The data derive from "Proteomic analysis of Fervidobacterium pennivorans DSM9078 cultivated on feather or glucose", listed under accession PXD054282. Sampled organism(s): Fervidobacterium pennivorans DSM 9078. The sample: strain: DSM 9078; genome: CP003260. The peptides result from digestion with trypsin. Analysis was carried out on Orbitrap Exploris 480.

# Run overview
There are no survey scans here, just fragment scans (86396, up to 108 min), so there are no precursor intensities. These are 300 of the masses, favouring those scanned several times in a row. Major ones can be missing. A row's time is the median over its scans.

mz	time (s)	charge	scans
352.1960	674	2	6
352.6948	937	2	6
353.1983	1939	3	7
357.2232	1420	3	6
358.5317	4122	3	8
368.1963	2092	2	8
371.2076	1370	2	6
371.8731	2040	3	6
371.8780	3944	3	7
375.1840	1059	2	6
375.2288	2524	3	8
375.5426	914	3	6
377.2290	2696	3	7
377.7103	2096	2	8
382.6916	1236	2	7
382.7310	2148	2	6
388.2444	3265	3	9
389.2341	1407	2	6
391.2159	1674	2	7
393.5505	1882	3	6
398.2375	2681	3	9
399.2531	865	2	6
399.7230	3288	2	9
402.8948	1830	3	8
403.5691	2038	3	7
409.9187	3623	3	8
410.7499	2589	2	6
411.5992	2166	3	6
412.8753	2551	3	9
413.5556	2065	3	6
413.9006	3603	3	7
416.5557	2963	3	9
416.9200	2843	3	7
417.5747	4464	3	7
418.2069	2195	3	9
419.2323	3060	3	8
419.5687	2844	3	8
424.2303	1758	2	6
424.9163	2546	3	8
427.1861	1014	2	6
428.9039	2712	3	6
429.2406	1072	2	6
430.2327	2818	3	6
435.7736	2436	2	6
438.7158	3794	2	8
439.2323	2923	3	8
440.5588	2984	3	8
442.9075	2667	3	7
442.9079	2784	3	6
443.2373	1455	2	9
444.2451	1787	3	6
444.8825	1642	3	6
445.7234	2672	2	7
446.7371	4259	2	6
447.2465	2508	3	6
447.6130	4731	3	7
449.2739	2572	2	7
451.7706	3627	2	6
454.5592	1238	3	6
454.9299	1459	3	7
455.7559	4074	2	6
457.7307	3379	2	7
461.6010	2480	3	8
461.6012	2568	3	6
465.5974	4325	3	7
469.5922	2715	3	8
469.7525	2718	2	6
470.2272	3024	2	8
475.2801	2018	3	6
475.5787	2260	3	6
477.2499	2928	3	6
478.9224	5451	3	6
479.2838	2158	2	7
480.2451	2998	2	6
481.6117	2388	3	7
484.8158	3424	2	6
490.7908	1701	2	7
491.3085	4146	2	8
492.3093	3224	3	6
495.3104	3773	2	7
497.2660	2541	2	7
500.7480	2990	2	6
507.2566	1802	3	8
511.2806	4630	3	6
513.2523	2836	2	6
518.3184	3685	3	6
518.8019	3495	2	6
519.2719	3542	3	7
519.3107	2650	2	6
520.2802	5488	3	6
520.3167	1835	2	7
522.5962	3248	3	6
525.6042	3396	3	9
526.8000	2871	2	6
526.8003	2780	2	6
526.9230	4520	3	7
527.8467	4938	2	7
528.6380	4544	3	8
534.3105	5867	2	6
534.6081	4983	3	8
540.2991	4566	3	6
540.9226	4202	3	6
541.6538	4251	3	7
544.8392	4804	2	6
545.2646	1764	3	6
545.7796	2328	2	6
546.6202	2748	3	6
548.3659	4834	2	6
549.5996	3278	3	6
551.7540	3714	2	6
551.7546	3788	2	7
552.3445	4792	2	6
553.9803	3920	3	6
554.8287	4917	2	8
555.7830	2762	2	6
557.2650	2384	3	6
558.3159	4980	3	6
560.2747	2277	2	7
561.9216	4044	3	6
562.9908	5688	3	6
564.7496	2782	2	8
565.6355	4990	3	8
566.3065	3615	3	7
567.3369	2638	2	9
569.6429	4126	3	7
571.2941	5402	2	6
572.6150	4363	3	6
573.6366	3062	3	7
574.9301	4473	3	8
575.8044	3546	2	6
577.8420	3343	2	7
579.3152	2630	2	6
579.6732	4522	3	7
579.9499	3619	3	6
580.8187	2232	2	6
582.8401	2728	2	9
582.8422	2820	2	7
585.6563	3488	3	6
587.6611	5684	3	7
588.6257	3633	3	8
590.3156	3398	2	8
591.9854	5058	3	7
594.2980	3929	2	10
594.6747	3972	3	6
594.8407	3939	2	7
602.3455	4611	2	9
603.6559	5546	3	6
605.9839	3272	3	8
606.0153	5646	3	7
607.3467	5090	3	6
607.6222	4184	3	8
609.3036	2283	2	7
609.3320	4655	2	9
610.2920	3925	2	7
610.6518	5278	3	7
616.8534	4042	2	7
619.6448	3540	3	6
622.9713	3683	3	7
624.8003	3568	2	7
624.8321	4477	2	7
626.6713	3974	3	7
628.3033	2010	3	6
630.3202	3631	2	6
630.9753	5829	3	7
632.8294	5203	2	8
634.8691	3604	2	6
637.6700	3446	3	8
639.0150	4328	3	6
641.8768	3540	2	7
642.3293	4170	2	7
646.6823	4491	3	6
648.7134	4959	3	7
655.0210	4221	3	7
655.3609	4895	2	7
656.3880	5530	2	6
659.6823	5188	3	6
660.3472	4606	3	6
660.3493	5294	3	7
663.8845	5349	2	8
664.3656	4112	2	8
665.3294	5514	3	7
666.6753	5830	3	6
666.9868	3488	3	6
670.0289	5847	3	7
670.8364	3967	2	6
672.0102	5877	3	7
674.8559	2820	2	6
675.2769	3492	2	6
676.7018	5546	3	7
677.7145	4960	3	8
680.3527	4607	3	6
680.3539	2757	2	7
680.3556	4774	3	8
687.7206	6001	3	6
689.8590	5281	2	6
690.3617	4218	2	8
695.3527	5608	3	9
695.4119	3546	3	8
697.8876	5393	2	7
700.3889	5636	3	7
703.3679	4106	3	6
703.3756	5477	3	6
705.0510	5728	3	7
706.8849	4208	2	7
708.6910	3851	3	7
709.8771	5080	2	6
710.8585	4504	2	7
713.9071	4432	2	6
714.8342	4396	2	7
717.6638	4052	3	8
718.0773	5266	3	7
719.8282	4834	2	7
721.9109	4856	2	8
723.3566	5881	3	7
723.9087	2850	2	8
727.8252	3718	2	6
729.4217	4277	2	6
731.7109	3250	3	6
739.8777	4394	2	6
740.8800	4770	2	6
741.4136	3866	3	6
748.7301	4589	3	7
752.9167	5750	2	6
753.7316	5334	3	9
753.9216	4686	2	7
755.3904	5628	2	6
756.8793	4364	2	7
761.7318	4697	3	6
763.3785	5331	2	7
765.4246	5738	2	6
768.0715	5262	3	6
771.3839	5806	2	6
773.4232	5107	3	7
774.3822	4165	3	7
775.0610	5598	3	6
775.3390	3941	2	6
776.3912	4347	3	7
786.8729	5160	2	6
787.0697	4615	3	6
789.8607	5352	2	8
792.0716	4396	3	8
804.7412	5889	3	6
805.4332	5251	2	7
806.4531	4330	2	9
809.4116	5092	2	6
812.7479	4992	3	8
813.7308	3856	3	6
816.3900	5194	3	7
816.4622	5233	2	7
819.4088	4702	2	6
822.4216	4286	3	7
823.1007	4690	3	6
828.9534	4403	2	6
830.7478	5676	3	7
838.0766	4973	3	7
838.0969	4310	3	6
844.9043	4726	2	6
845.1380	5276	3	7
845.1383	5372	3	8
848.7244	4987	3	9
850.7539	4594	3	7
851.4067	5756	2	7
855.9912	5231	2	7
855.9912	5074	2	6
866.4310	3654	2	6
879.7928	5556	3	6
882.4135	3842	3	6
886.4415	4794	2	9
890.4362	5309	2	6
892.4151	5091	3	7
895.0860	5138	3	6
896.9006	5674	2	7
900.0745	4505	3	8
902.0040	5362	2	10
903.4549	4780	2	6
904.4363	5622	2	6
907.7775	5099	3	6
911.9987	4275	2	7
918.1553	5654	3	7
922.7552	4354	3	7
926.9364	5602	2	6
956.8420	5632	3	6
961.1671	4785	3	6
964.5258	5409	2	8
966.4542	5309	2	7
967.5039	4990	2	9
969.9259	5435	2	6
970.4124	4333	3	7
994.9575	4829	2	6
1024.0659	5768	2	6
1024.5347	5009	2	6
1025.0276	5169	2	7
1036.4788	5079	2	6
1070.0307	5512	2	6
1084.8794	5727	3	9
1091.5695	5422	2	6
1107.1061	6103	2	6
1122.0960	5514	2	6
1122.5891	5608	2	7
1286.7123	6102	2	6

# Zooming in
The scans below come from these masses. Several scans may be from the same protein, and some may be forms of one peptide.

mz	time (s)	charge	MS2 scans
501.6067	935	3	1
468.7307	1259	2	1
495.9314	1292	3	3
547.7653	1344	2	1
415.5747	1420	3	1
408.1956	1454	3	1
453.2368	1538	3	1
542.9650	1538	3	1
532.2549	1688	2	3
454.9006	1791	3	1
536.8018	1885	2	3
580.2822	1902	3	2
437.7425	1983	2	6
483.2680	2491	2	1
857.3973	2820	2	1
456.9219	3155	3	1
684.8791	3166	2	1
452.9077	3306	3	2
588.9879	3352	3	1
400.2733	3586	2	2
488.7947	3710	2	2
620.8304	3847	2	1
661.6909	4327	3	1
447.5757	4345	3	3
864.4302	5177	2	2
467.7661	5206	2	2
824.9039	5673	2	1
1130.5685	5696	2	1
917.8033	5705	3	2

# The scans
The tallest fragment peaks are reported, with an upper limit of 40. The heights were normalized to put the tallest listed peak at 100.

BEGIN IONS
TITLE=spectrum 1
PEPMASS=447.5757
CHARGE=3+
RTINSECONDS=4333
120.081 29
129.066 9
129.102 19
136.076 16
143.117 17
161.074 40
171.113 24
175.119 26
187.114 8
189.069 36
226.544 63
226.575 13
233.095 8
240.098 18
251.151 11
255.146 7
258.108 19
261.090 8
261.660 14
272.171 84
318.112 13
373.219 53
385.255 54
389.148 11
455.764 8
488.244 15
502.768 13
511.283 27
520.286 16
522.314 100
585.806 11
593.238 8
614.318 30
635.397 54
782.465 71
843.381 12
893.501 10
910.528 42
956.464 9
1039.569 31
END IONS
Suggested sequence: IGMEQFIHLPR (near certain, 99%)
Peak identities: 175.119 (y1); 272.171 (y2); 385.255 (y3); 522.314 (y4); 261.660 (y4(2+)); 635.397 (y5); 782.465 (y6); 910.528 (y7); 455.764 (y7(2+)); 1039.569 (y8); 520.286 (y8(2+)); 585.806 (y9(2+)); 614.318 (y10(2+)); 171.113 (b2); 956.464 (b8); 255.146 (y2-NH3); 893.501 (y7-NH3); 511.283 (y8-H2O(2+)); 143.117 (a2); 161.074 (internal GM-CO); 189.069 (internal GM); 233.095 (internal ME-CO); 240.098 (internal EQ-H2O); 251.151 (internal IH); 258.108 (internal EQ); 261.090 (internal ME); 318.112 (internal GME); 389.148 (internal MEQ); 120.081 (imm F)

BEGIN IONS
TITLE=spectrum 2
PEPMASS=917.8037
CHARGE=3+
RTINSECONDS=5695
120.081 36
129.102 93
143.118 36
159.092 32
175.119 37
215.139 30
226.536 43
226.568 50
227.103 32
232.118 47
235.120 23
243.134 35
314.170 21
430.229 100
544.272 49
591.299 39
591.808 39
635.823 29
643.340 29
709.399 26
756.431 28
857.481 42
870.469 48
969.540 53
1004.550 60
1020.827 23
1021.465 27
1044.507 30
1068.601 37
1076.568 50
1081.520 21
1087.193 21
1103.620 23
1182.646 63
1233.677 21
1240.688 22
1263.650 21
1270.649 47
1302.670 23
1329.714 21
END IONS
Suggested sequence: AYLRGETITAPEWC[+57.0215]VFGQLAIEAR (very likely, 90%)
Peak identities: 175.119 (y1); 857.481 (y8); 1004.550 (y9); 1103.620 (y10); 1263.650 (y11); 1076.568 (b10); 1302.670 (b12); 314.170 (internal AIE); 120.081 (imm F); 159.092 (imm W)
Another precursor seems to contribute: HPVYVLTSSGTGALETAVVNLVNPGEK (3+), giving 235.120 (b2); 430.229 (y4); 544.272 (y5); 643.340 (y6); 709.399 (b6); 870.469 (y8); 969.540 (y9); 1068.601 (y10); 1240.688 (y12); 1270.649 (b13)

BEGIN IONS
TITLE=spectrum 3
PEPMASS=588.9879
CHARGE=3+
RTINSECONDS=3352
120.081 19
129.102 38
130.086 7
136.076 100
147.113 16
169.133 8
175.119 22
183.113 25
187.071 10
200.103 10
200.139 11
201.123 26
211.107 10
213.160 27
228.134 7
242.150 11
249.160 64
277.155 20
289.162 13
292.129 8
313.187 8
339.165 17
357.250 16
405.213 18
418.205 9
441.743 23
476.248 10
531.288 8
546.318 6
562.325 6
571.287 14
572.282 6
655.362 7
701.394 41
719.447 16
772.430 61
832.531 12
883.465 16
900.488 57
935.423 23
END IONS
Suggested sequence: EVQVGEYQIYAKPLK (very likely, 90%)
Peak identities: 147.113 (y1); 357.250 (y3); 719.447 (y6); 832.531 (y7); 562.325 (y9(2+)); 655.362 (y11(2+)); 129.102 (y1-H2O); 130.086 (y1-NH3); 211.107 (b2-H2O); 339.165 (b3-H2O); 201.123 (a2); 405.213 (internal YQI); 476.248 (internal QIYA); 136.076 (imm Y)

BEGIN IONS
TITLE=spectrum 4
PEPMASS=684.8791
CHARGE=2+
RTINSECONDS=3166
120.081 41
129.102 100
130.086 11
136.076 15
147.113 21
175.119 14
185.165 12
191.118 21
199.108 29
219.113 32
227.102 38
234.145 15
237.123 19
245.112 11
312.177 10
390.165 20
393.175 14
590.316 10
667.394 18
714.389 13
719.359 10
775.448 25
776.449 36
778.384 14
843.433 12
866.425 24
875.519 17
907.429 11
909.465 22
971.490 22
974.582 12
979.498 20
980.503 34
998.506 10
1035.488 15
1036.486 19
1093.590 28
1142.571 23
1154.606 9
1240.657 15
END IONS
Suggested sequence: KFLAGYQVDLSK (near certain, 98%)
Peak identities: 147.113 (y1); 234.145 (y2); 909.465 (y8); 980.503 (y9); 1093.590 (y10); 1240.657 (y11); 129.102 (y1-H2O); 130.086 (y1-NH3); 120.081 (imm F); 136.076 (imm Y)

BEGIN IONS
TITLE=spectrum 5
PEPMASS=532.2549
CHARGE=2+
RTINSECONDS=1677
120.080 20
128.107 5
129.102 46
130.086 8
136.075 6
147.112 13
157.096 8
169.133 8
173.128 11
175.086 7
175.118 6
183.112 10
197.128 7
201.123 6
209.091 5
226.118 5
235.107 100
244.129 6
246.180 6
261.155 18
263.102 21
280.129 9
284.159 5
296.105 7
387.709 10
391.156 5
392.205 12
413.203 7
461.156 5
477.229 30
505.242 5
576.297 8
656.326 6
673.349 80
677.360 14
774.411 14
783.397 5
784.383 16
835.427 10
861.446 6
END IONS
Suggested sequence: DFQPVSENK (near certain, 99%)
Peak identities: 147.112 (y1); 261.155 (y2); 477.229 (y4); 576.297 (y5); 673.349 (y6); 263.102 (b2); 391.156 (b3); 129.102 (y1-H2O); 130.086 (y1-NH3); 244.129 (y2-NH3); 656.326 (y6-NH3); 783.397 (y7-H2O); 784.383 (y7-NH3); 392.205 (y7-H2O(2+)); 235.107 (a2); 169.133 (internal PV-CO); 197.128 (internal PV); 226.118 (internal QP); 284.159 (internal PVS); 413.203 (internal PVSE); 120.080 (imm F)

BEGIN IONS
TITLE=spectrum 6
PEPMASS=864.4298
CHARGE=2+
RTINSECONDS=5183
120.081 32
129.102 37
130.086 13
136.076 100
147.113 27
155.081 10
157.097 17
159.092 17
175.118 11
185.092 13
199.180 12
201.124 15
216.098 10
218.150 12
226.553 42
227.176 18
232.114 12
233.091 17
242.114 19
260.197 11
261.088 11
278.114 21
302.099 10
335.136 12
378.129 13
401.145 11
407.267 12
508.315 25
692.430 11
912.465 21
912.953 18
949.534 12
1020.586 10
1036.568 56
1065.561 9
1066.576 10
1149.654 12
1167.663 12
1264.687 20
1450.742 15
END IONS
Suggested sequence: YNGEDISQEAITFLK (near certain, 99%)
Peak identities: 147.113 (y1); 260.197 (y2); 407.267 (y3); 508.315 (y4); 692.430 (y6); 949.534 (y8); 1036.568 (y9); 1149.654 (y10); 1264.687 (y11); 1450.742 (y13); 278.114 (b2); 335.136 (b3); 129.102 (y1-H2O); 130.086 (y1-NH3); 261.088 (b2-NH3); 201.124 (internal IS); 216.098 (internal SQ); 302.099 (internal GED); 120.081 (imm F); 136.076 (imm Y)

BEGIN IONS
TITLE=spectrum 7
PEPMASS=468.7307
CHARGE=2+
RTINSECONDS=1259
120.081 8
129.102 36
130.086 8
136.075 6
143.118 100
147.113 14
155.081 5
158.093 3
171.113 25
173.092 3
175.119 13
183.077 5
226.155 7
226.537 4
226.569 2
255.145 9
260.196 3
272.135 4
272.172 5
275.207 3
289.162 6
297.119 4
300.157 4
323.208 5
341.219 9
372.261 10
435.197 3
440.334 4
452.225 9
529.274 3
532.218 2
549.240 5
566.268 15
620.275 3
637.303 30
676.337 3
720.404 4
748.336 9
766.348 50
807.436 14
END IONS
Suggested sequence: GIEANYNR (near certain, 99%)
Peak identities: 175.119 (y1); 289.162 (y2); 452.225 (y3); 566.268 (y4); 637.303 (y5); 766.348 (y6); 171.113 (b2); 300.157 (b3); 158.093 (y1-NH3); 272.135 (y2-NH3); 435.197 (y3-NH3); 549.240 (y4-NH3); 620.275 (y5-NH3); 748.336 (y6-H2O); 143.118 (a2); 136.075 (imm Y)

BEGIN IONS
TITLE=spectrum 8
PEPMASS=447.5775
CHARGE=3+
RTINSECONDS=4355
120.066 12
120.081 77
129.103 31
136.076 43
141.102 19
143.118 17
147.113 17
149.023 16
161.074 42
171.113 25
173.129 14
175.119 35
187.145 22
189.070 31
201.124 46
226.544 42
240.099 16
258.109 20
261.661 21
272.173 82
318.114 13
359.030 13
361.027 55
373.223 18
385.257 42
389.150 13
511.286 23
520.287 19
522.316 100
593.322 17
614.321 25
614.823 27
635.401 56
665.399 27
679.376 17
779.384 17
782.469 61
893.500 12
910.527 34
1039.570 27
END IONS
Same precursor as scan 1 and at about the same time. Shared peaks include scan 1's y4, y4(2+), y5, y6, y7, y8, y8(2+) and y10(2+).
Suggested sequence: IGMEQFIHLPR (near certain, 99%)
Peak identities: 175.119 (y1); 272.173 (y2); 385.257 (y3); 522.316 (y4); 261.661 (y4(2+)); 635.401 (y5); 782.469 (y6); 910.527 (y7); 1039.570 (y8); 520.287 (y8(2+)); 614.321 (y10(2+)); 171.113 (b2); 893.500 (y7-NH3); 511.286 (y8-H2O(2+)); 143.118 (a2); 161.074 (internal GM-CO); 189.070 (internal GM); 240.099 (internal EQ-H2O); 258.109 (internal EQ); 318.114 (internal GME); 389.150 (internal MEQ); 120.081 (imm F); 614.823 (y10(2+) isotope)

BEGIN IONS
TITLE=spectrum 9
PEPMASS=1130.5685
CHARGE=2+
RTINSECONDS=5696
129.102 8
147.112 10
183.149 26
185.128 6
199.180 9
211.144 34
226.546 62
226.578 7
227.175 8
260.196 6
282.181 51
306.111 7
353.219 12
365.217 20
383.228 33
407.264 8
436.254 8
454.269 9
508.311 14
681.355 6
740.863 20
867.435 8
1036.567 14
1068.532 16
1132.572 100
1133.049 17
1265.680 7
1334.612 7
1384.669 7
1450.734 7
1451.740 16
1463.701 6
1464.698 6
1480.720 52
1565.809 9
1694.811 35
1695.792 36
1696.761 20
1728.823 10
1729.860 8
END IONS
Suggested sequence: LLSAM[+15.9949]YNGEDISQEAITFLK isolated at M+1 (likely, 75%) / LLSAM[+15.9949]YN[+0.9840]GEDISQEAITFLK (long shot, 15%)
Either deamidation, or the instrument picked a heavier isotope.
Peak identities (best match): 147.112 (y1); 260.196 (y2); 407.264 (y3); 508.311 (y4); 1036.567 (y9); 1450.734 (y13); 227.175 (b2); 129.102 (y1-H2O); 199.180 (a2); 1451.740 (y13 isotope)

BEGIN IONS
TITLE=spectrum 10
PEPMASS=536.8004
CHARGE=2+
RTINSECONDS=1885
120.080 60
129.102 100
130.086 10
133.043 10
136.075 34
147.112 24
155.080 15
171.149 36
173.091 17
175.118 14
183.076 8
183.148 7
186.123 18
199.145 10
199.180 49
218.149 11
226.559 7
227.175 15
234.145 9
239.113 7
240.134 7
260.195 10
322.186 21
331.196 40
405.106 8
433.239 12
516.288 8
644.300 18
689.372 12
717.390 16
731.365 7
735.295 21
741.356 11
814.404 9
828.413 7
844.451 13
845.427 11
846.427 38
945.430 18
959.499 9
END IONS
Suggested sequence: LLEGNISQAK (very likely, 90%)
Peak identities: 147.112 (y1); 218.149 (y2); 433.239 (y4); 717.390 (y7); 846.427 (y8); 227.175 (b2); 129.102 (y1-H2O); 130.086 (y1-NH3); 828.413 (y8-H2O); 199.180 (a2)

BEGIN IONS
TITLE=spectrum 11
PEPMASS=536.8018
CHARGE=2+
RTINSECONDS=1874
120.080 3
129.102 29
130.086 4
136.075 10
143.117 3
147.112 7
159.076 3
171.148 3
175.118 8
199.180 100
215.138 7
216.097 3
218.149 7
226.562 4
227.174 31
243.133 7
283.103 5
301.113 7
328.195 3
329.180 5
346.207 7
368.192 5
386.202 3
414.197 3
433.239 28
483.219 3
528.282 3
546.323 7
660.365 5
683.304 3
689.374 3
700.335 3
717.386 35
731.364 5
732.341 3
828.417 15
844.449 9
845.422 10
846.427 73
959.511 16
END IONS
The same precursor as scan 10 and at about the same time. Shared peaks include that scan's b2, y1, y2, y4, y7 and y8.
Suggested sequence: LLEGNISQAK (near certain, 99%)
Peak identities: 147.112 (y1); 218.149 (y2); 346.207 (y3); 433.239 (y4); 546.323 (y5); 660.365 (y6); 717.386 (y7); 846.427 (y8); 959.511 (y9); 227.174 (b2); 129.102 (y1-H2O); 130.086 (y1-NH3); 328.195 (y3-H2O); 329.180 (y3-NH3); 828.417 (y8-H2O); 199.180 (a2); 528.282 (prec-NH3(2+)); 215.138 (internal LE-CO); 216.097 (internal SQ); 243.133 (internal LE); 283.103 (internal EGN-H2O); 301.113 (internal EGN); 414.197 (internal LEGN)

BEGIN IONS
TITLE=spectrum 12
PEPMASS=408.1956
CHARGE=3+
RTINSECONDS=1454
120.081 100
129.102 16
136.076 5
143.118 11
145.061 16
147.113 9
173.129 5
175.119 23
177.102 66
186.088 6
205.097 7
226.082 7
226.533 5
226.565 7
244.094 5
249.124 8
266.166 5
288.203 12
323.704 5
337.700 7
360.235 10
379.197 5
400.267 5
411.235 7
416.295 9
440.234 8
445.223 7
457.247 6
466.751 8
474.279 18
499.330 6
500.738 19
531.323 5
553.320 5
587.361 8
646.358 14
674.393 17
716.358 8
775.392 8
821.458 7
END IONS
Suggested sequence: GFENEDDKLR (near certain, 99%)
Peak identities: 175.119 (y1); 288.203 (y2); 416.295 (y3); 531.323 (y4); 266.166 (y4(2+)); 646.358 (y5); 775.392 (y6); 445.223 (y7(2+)); 205.097 (b2); 379.197 (y6-H2O(2+)); 500.738 (y8-H2O(2+)); 177.102 (a2); 226.082 (internal EN-H2O); 244.094 (internal EN); 120.081 (imm F)

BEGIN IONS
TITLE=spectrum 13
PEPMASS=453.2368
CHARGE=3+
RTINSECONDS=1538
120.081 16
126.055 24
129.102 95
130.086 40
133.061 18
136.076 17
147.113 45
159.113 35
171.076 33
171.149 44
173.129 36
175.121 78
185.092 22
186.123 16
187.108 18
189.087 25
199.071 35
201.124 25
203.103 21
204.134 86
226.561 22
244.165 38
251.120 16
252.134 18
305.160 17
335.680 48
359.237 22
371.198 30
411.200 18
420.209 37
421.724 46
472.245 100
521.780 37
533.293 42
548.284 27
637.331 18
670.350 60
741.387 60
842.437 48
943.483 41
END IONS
Suggested sequence: ESVVTTAHLSEGK (near certain, 99%)
Peak identities: 147.113 (y1); 204.134 (y2); 420.209 (y4); 533.293 (y5); 670.350 (y6); 335.680 (y6(2+)); 741.387 (y7); 371.198 (y7(2+)); 842.437 (y8); 421.724 (y8(2+)); 943.483 (y9); 472.245 (y9(2+)); 521.780 (y10(2+)); 129.102 (y1-H2O); 130.086 (y1-NH3); 186.123 (y2-H2O); 187.108 (y2-NH3); 199.071 (b2-H2O); 189.087 (a2); 173.129 (internal VT-CO); 185.092 (internal TT-H2O); 201.124 (internal VT); 203.103 (internal TT); 411.200 (internal TTAH)

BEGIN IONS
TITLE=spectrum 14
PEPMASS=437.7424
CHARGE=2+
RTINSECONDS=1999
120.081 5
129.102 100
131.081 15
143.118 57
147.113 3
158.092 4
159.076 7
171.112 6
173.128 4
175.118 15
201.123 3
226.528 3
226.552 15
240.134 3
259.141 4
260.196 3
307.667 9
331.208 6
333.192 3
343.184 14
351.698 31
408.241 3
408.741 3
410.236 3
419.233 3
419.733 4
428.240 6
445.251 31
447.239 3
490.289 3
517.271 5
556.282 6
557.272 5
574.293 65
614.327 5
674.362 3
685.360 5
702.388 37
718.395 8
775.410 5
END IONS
Suggested sequence: VTNINWK (very likely, 90%)
Peak identities: 147.113 (y1); 333.192 (y2); 447.239 (y3); 674.362 (y5); 775.410 (y6); 201.123 (b2); 129.102 (y1-H2O); 410.236 (b4-H2O); 173.128 (a2)

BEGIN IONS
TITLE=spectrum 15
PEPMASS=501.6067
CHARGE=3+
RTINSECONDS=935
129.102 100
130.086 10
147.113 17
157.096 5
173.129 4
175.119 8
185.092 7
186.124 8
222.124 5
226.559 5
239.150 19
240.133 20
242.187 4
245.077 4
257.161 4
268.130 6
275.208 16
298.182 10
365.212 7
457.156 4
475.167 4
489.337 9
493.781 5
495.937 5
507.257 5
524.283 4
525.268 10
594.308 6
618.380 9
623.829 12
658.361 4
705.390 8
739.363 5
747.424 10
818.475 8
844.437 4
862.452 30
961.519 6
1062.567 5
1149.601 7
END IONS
Suggested sequence: QKPSTVDEETIKK (near certain, 99%)
Peak identities: 147.113 (y1); 275.208 (y2); 489.337 (y4); 618.380 (y5); 747.424 (y6); 862.452 (y7); 961.519 (y8); 1062.567 (y9); 1149.601 (y10); 623.829 (y11(2+)); 257.161 (b2); 129.102 (y1-H2O); 130.086 (y1-NH3); 365.212 (y6-H2O(2+)); 844.437 (y7-H2O); 239.150 (b2-H2O); 240.133 (b2-NH3); 524.283 (b5-H2O); 525.268 (b5-NH3); 739.363 (b7-NH3); 157.096 (internal PS-CO); 185.092 (internal PS); 242.187 (internal IK); 245.077 (internal DE); 475.167 (internal DEET)

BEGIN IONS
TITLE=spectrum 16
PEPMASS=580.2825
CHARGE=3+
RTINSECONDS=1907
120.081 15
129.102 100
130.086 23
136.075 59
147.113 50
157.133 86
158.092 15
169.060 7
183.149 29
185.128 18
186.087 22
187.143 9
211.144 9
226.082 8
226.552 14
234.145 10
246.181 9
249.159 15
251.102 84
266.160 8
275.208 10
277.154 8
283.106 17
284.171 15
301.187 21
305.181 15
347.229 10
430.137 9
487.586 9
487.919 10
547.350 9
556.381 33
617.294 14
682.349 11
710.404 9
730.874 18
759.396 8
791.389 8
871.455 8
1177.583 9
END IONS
Suggested sequence: DYPIQNHTC[+57.0215]LNVHK (very likely, 90%)
Peak identities: 147.113 (y1); 284.171 (y2); 871.455 (y7); 682.349 (y11(2+)); 730.874 (y12(2+)); 487.586 (y12(3+)); 617.294 (b5); 129.102 (y1-H2O); 130.086 (y1-NH3); 266.160 (y2-H2O); 251.102 (a2); 136.075 (imm Y); 487.919 (y12(3+) isotope)

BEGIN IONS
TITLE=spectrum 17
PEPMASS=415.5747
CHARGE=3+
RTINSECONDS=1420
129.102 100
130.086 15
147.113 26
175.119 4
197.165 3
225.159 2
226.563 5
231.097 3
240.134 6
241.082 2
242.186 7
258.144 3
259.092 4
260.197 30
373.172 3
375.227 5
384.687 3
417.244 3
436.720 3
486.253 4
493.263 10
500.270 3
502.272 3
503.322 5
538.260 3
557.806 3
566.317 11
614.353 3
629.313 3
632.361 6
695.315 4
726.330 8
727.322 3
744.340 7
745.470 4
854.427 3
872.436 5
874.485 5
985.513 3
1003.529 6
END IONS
Suggested sequence: LKEELEKDLK (near certain, 99%)
Peak identities: 147.113 (y1); 260.197 (y2); 375.227 (y3); 503.322 (y4); 632.361 (y5); 874.485 (y7); 1003.529 (y8); 502.272 (y8(2+)); 566.317 (y9(2+)); 242.186 (b2); 500.270 (b4); 985.513 (b8); 493.263 (b8(2+)); 129.102 (y1-H2O); 130.086 (y1-NH3); 614.353 (y5-H2O); 557.806 (y9-NH3(2+)); 225.159 (b2-NH3); 231.097 (internal EE-CO); 240.134 (internal KE-H2O); 241.082 (internal EE-H2O); 258.144 (internal KE); 259.092 (internal EE); 373.172 (internal EKD); 486.253 (internal LEKD)

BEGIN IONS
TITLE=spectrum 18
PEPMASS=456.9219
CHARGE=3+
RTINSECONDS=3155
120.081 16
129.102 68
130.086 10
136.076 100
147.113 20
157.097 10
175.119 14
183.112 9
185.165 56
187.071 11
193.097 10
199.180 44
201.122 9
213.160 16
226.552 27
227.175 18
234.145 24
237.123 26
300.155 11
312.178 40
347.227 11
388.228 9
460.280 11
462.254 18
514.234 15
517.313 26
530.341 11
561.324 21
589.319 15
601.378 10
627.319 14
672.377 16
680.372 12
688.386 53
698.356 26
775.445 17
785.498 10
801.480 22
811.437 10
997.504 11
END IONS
Suggested sequence: KFLAGYQVDLSK (near certain, 99%)
Peak identities: 147.113 (y1); 234.145 (y2); 347.227 (y3); 462.254 (y4); 561.324 (y5); 517.313 (b5); 680.372 (b6); 129.102 (y1-H2O); 130.086 (y1-NH3); 120.081 (imm F); 136.076 (imm Y)
Another precursor seems to contribute: VIGVGEIAISDHR (3+), giving 175.119 (y1); 213.160 (b2); 312.178 (y2); 514.234 (y4); 627.319 (y5); 698.356 (y6); 811.437 (y7); 997.504 (y9)

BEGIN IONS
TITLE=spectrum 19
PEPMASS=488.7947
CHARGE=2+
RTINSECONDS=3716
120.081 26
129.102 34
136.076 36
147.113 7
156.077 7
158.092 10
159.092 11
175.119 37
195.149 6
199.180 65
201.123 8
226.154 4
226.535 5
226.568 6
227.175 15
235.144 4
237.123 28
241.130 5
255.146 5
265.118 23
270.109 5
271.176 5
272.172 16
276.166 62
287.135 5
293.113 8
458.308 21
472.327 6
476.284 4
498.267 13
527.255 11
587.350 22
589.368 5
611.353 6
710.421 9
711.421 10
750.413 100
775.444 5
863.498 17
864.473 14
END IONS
Suggested sequence: IIYEGLIR (very likely, 95%)
Peak identities: 175.119 (y1); 458.308 (y4); 587.350 (y5); 750.413 (y6); 863.498 (y7); 227.175 (b2); 158.092 (y1-NH3); 271.176 (y2-NH3); 199.180 (a2); 265.118 (internal YE-CO); 293.113 (internal YE); 136.076 (imm Y)

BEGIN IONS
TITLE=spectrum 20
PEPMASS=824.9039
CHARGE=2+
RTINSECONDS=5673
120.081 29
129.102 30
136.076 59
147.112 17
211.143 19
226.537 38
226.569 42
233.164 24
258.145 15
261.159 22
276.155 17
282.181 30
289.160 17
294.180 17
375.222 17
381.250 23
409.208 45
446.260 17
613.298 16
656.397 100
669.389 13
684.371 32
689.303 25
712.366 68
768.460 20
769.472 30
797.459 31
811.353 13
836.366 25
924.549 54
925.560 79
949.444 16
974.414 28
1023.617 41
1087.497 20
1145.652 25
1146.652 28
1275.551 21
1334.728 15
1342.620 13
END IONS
Suggested sequence: LFLGMLYYNMNNR (near certain, 99%)
Peak identities: 289.160 (y2); 811.353 (y6); 974.414 (y7); 1087.497 (y8); 1275.551 (y10); 261.159 (b2); 1342.620 (b11-H2O); 233.164 (a2); 120.081 (imm F); 136.076 (imm Y)
Another precursor seems to contribute: ILNKEAVVGVIGMGYVGLPLAVEK (3+), giving 147.112 (y1); 276.155 (y2); 375.222 (y3); 446.260 (y4); 656.397 (y6); 669.389 (b6); 768.460 (b7); 924.549 (b9); 1023.617 (b10); 1145.652 (y11)

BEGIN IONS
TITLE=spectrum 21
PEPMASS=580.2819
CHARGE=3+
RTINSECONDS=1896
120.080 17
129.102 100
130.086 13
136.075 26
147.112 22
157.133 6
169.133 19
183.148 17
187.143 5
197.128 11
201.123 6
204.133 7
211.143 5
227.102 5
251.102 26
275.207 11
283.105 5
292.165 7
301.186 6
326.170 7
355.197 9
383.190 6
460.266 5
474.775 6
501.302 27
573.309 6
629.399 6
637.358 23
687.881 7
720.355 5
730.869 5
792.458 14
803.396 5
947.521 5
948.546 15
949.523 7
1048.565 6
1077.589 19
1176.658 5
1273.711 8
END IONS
Suggested sequence: DYPIQNHTC[+57.0215]LNVHK (toss-up, 60%)
Peak identities: 147.112 (y1); 730.869 (y12(2+)); 129.102 (y1-H2O); 130.086 (y1-NH3); 803.396 (y13-H2O(2+)); 251.102 (a2); 136.075 (imm Y)

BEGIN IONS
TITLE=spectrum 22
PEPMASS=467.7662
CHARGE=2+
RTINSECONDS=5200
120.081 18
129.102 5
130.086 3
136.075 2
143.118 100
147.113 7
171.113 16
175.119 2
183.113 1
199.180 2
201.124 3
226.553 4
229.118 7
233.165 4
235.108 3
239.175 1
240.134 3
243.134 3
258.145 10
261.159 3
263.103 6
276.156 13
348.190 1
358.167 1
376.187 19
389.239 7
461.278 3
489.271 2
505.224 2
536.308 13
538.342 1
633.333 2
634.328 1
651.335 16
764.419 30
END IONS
Suggested sequence: GILDFIEK (near certain, 99%)
Peak identities: 147.113 (y1); 276.156 (y2); 389.239 (y3); 536.308 (y4); 651.335 (y5); 764.419 (y6); 171.113 (b2); 129.102 (y1-H2O); 130.086 (y1-NH3); 258.145 (y2-H2O); 143.118 (a2); 201.124 (internal LD-CO); 229.118 (internal LD); 233.165 (internal FI-CO); 235.108 (internal DF-CO); 243.134 (internal IE); 261.159 (internal FI); 263.103 (internal DF); 376.187 (internal LDF); 489.271 (internal ILDF); 120.081 (imm F)

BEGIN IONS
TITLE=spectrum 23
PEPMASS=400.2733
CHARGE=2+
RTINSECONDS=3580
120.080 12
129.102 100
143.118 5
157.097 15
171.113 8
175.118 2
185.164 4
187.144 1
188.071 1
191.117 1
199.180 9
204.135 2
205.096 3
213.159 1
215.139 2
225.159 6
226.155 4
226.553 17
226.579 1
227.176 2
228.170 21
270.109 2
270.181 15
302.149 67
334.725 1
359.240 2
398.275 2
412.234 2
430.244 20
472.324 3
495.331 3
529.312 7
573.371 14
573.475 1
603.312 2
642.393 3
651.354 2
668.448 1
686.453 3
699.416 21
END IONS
Suggested sequence: ILTLLAR (very likely, 90%)
Peak identities: 175.118 (y1); 359.240 (y3); 472.324 (y4); 573.371 (y5); 686.453 (y6); 227.176 (b2); 668.448 (y6-H2O); 334.725 (y6-H2O(2+)); 199.180 (a2)

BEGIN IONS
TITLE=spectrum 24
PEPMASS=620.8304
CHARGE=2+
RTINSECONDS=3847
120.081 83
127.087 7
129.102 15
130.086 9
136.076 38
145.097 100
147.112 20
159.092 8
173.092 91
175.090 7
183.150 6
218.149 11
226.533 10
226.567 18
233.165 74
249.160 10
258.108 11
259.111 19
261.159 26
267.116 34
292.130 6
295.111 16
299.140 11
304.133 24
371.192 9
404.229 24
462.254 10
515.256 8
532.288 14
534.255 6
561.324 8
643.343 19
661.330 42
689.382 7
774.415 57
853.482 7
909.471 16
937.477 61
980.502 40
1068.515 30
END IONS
Against scan 4, this peptide measures about 128.10 Da lighter. The peaks in common include that scan's y1, y8 and y9.
Suggested sequence: FLAGYQVDLSK (near certain, 99%)
Peak identities: 147.112 (y1); 462.254 (y4); 561.324 (y5); 689.382 (y6); 909.471 (y8); 980.502 (y9); 261.159 (b2); 129.102 (y1-H2O); 130.086 (y1-NH3); 233.165 (a2); 292.130 (internal AGY); 120.081 (imm F); 136.076 (imm Y)

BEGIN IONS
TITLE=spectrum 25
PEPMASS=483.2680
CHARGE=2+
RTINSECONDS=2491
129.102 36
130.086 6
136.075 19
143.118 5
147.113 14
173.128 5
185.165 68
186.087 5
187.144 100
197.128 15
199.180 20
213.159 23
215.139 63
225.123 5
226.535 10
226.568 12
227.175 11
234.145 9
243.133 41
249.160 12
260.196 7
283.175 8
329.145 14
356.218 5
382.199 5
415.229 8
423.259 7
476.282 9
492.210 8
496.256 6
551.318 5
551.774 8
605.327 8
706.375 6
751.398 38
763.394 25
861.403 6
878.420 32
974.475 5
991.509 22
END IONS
Suggested sequence: TIAEQYLK (very likely, 90%) / TLAEQYLK (long shot, 10%)
These differ only by I and L, which have the same mass.
Peak identities (best match): 147.113 (y1); 260.196 (y2); 423.259 (y3); 551.318 (y4); 751.398 (y6); 215.139 (b2); 129.102 (y1-H2O); 130.086 (y1-NH3); 197.128 (b2-H2O); 187.144 (a2); 329.145 (internal AEQ); 492.210 (internal AEQY); 136.075 (imm Y)
Another precursor seems to contribute: VLLELDGTENKSK (3+), giving 213.159 (b2); 234.145 (y2); 476.282 (y4); 605.327 (y5); 706.375 (y6); 763.394 (y7); 878.420 (y8); 991.509 (y9)

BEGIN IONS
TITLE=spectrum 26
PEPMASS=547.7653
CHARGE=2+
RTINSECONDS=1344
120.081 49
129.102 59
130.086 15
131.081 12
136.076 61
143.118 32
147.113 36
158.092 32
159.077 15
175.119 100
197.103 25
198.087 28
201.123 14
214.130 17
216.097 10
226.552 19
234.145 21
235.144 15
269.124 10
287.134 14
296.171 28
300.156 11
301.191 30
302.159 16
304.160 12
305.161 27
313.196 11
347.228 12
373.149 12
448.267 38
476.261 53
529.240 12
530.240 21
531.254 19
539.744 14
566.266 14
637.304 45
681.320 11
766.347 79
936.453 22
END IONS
Relative to scan 7, the neutral mass is about 158.07 Da heavier. Recurring here: scan 7's y1, y4, y5 and y6.
Suggested sequence: ASGIEANYNR (near certain, 99%)
Peak identities: 175.119 (y1); 566.266 (y4); 637.304 (y5); 766.347 (y6); 936.453 (y8); 159.077 (b2); 216.097 (b3); 158.092 (y1-NH3); 198.087 (b3-H2O); 131.081 (a2); 300.156 (internal GIE); 136.076 (imm Y)

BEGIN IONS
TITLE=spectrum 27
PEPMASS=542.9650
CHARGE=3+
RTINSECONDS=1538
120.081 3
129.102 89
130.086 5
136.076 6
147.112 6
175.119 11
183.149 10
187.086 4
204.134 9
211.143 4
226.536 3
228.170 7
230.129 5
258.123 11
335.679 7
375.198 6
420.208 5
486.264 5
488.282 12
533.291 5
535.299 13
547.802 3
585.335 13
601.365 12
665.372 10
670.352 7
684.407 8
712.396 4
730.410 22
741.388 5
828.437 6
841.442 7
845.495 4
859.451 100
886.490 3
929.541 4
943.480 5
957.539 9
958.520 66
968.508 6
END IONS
Compared with scan 13, the neutral mass is about 269.18 Da heavier. Recurring here: scan 13's y1, y2, y4, y5, y6, y6(2+), y7 and y9.
Suggested sequence: LRESVVTTAHLSEGK (near certain, 99%)
Peak identities: 147.112 (y1); 204.134 (y2); 420.208 (y4); 533.291 (y5); 670.352 (y6); 335.679 (y6(2+)); 741.388 (y7); 943.480 (y9); 486.264 (b4); 585.335 (b5); 684.407 (b6); 886.490 (b8); 957.539 (b9); 547.802 (b10(2+)); 129.102 (y1-H2O); 130.086 (y1-NH3); 929.541 (a9)
Another precursor seems to contribute: KVEEIIAER (2+), giving 175.119 (y1); 228.170 (b2); 375.198 (y3); 488.282 (y4); 601.365 (y5); 730.410 (y6); 859.451 (y7); 958.520 (y8)

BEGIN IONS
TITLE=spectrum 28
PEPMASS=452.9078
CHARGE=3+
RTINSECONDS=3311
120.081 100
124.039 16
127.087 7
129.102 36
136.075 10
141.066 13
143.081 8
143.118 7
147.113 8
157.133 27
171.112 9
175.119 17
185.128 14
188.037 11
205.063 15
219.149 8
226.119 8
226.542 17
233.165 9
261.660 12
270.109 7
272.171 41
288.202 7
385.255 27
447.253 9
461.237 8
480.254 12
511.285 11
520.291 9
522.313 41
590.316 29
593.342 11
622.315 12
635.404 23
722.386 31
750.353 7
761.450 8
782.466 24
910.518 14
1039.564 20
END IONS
Compared with scan 8, the neutral mass is about 15.99 Da heavier. The peaks in common include scan 8's y2, y3, y4, y4(2+), y6, y7, y8 and y8(2+). Moved by the same mass, divided by the ion's charge: scan 8's y10(2+) to 622.315.
Suggested sequence: IGM[+15.9949]EQFIHLPR (near certain, 99%)
Peak identities: 175.119 (y1); 272.171 (y2); 385.255 (y3); 522.313 (y4); 261.660 (y4(2+)); 782.466 (y6); 910.518 (y7); 1039.564 (y8); 520.291 (y8(2+)); 622.315 (y10(2+)); 171.112 (b2); 447.253 (y7-NH3(2+)); 511.285 (y8-H2O(2+)); 590.316 (y10-CH4SO(2+)); 143.118 (a2); 205.063 (internal GM[+15.9949]); 120.081 (imm F)

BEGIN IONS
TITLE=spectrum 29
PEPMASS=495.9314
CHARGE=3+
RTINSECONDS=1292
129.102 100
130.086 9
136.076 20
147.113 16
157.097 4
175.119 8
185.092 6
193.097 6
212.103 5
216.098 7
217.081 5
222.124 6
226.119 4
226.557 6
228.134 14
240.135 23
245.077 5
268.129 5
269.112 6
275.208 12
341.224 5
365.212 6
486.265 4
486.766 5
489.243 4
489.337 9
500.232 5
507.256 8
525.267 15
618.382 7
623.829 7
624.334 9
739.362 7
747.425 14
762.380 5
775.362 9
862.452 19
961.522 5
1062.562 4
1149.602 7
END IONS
Relative to scan 15, the neutral mass is about 17.03 Da lighter. The peaks in common include scan 15's y4, y5, y6, y7, y8, y9, y10 and y11(2+). Shifted by that mass: scan 15's b2 to 240.135.
Suggested sequence: [-17.0265]-QKPSTVDEETIKK (near certain, 99%)
Peak identities: 147.113 (y1); 275.208 (y2); 489.337 (y4); 618.382 (y5); 747.425 (y6); 862.452 (y7); 961.522 (y8); 1062.562 (y9); 1149.602 (y10); 623.829 (y11(2+)); 240.135 (b2); 525.267 (b5); 624.334 (b6); 739.362 (b7); 129.102 (y1-H2O); 130.086 (y1-NH3); 365.212 (y6-H2O(2+)); 222.124 (b2-H2O); 507.256 (b5-H2O); 157.097 (internal PS-CO); 185.092 (internal PS); 217.081 (internal DE-CO); 245.077 (internal DE); 500.232 (internal PSTVD)

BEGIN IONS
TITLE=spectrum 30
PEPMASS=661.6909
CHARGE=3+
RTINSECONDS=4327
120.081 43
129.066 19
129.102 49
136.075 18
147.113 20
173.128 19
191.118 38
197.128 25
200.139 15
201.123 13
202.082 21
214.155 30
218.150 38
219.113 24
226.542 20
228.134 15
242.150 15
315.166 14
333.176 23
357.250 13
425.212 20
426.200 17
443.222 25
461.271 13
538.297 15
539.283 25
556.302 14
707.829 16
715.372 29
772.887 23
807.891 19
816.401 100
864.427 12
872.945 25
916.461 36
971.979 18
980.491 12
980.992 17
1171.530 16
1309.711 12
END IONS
Suggested sequence: AFEVQVGEYQIYAKPLK (very likely, 90%)
Peak identities: 147.113 (y1); 357.250 (y3); 1309.711 (y11); 219.113 (b2); 129.102 (y1-H2O); 191.118 (a2); 120.081 (imm F); 136.075 (imm Y)

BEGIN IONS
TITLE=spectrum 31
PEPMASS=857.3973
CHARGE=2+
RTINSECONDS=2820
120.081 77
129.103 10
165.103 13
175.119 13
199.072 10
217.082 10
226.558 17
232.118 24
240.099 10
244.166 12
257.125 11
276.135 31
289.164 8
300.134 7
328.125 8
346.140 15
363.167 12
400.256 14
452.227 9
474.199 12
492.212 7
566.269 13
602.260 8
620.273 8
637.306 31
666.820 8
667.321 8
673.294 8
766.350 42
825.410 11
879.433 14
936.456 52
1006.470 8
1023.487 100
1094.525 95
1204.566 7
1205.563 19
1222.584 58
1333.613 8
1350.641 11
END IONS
Against scan 26, the neutral mass is about 619.26 Da heavier. Shared peaks include that scan's y1, y4, y5, y6 and y8.
Suggested sequence: ESFQQASGIEANYNR (near certain, 99%)
Peak identities: 175.119 (y1); 289.164 (y2); 452.227 (y3); 566.269 (y4); 637.306 (y5); 766.350 (y6); 879.433 (y7); 936.456 (y8); 1023.487 (y9); 1094.525 (y10); 1222.584 (y11); 1350.641 (y12); 217.082 (b2); 492.212 (b4); 620.273 (b5); 1006.470 (y9-NH3); 1204.566 (y11-H2O); 1205.563 (y11-NH3); 1333.613 (y12-NH3); 666.820 (y12-H2O(2+)); 199.072 (b2-H2O); 346.140 (b3-H2O); 474.199 (b4-H2O); 602.260 (b5-H2O); 673.294 (b6-H2O); 257.125 (internal QQ); 276.135 (internal FQ); 363.167 (internal SFQ); 120.081 (imm F); 667.321 (y12-H2O(2+) isotope)

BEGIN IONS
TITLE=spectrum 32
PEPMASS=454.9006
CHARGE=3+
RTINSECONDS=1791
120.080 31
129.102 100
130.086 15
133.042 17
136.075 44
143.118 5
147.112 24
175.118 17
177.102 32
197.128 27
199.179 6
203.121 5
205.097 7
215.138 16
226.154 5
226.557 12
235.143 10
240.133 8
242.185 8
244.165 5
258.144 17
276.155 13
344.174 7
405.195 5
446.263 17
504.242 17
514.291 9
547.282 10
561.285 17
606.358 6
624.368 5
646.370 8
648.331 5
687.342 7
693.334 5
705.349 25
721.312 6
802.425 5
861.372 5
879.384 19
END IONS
Suggested sequence: ELLKGTC[+57.0215]DGIEK (near certain, 99%)
Peak identities: 147.112 (y1); 276.155 (y2); 446.263 (y4); 561.285 (y5); 721.312 (y6); 879.384 (y8); 504.242 (y9(2+)); 129.102 (y1-H2O); 130.086 (y1-NH3); 258.144 (y2-H2O); 861.372 (y8-H2O); 624.368 (b6-H2O); 215.138 (a2); 133.042 (imm C(cam))

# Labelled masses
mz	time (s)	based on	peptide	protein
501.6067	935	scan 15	QKPSTVDEETIKK	Uncharacterized protein (H9UB34)
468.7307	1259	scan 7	GIEANYNR	Uncharacterized protein (H9UB34)
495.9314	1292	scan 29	[-17.0265]-QKPSTVDEETIKK	Uncharacterized protein (H9UB34)
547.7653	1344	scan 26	ASGIEANYNR	Uncharacterized protein (H9UB34)
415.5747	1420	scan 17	LKEELEKDLK	Uncharacterized protein (H9UB34)
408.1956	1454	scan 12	GFENEDDKLR	Uncharacterized protein (H9UB34)
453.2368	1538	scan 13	ESVVTTAHLSEGK	Uncharacterized protein (H9UB34)
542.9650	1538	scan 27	LRESVVTTAHLSEGK	Uncharacterized protein (H9UB34)
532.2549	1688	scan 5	DFQPVSENK	Uncharacterized protein (H9UB34)
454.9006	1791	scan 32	ELLKGTC[+57.0215]DGIEK	Uncharacterized protein (H9UB34)
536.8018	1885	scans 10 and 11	LLEGNISQAK	Uncharacterized protein (H9UB34)
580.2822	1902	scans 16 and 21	DYPIQNHTC[+57.0215]LNVHK	Uncharacterized protein (H9UB34)
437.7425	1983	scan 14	VTNINWK	Uncharacterized protein (H9UB34)
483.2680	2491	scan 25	TIAEQYLK	Uncharacterized protein (H9UB34)
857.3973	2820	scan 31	ESFQQASGIEANYNR	Uncharacterized protein (H9UB34)
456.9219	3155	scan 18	KFLAGYQVDLSK	Uncharacterized protein (H9UB34)
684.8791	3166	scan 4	KFLAGYQVDLSK	Uncharacterized protein (H9UB34)
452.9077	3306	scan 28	IGM[+15.9949]EQFIHLPR	Uncharacterized protein (H9UB34)
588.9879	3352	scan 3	EVQVGEYQIYAKPLK	Uncharacterized protein (H9UB34)
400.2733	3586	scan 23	ILTLLAR	Uncharacterized protein (H9UB34)
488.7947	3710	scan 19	IIYEGLIR	Uncharacterized protein (H9UB34)
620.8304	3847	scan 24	FLAGYQVDLSK	Uncharacterized protein (H9UB34)
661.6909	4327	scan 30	AFEVQVGEYQIYAKPLK	Uncharacterized protein (H9UB34)
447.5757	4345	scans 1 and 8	IGMEQFIHLPR	Uncharacterized protein (H9UB34)
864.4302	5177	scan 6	YNGEDISQEAITFLK	Uncharacterized protein (H9UB34)
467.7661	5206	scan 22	GILDFIEK	Uncharacterized protein (H9UB34)
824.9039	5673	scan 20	LFLGMLYYNMNNR	Uncharacterized protein (H9UB34)
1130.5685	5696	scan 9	LLSAM[+15.9949]YNGEDISQEAITFLK isolated at M+1 (uncertain)	Uncharacterized protein (H9UB34)
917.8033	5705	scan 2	AYLRGETITAPEWC[+57.0215]VFGQLAIEAR	Uncharacterized protein (H9UB34)

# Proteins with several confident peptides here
- Scans 1, 2, 3, 4, 5, 6, 7, 8, 9, 10, 11, 12, 13, 14, 15, 16, 17, 18, 19, 20, 22, 23, 24, 25, 26, 27, 28, 29, 30, 31 and 32: 26 peptides of Uncharacterized protein (Ferpe_0597, H9UB34). These scans cover residues 4-13, 18-27, 40-67, 97-156, 172-190, 236-285, 297-334 and 338-365 of its 398 residues. Scan 21 may belong here too.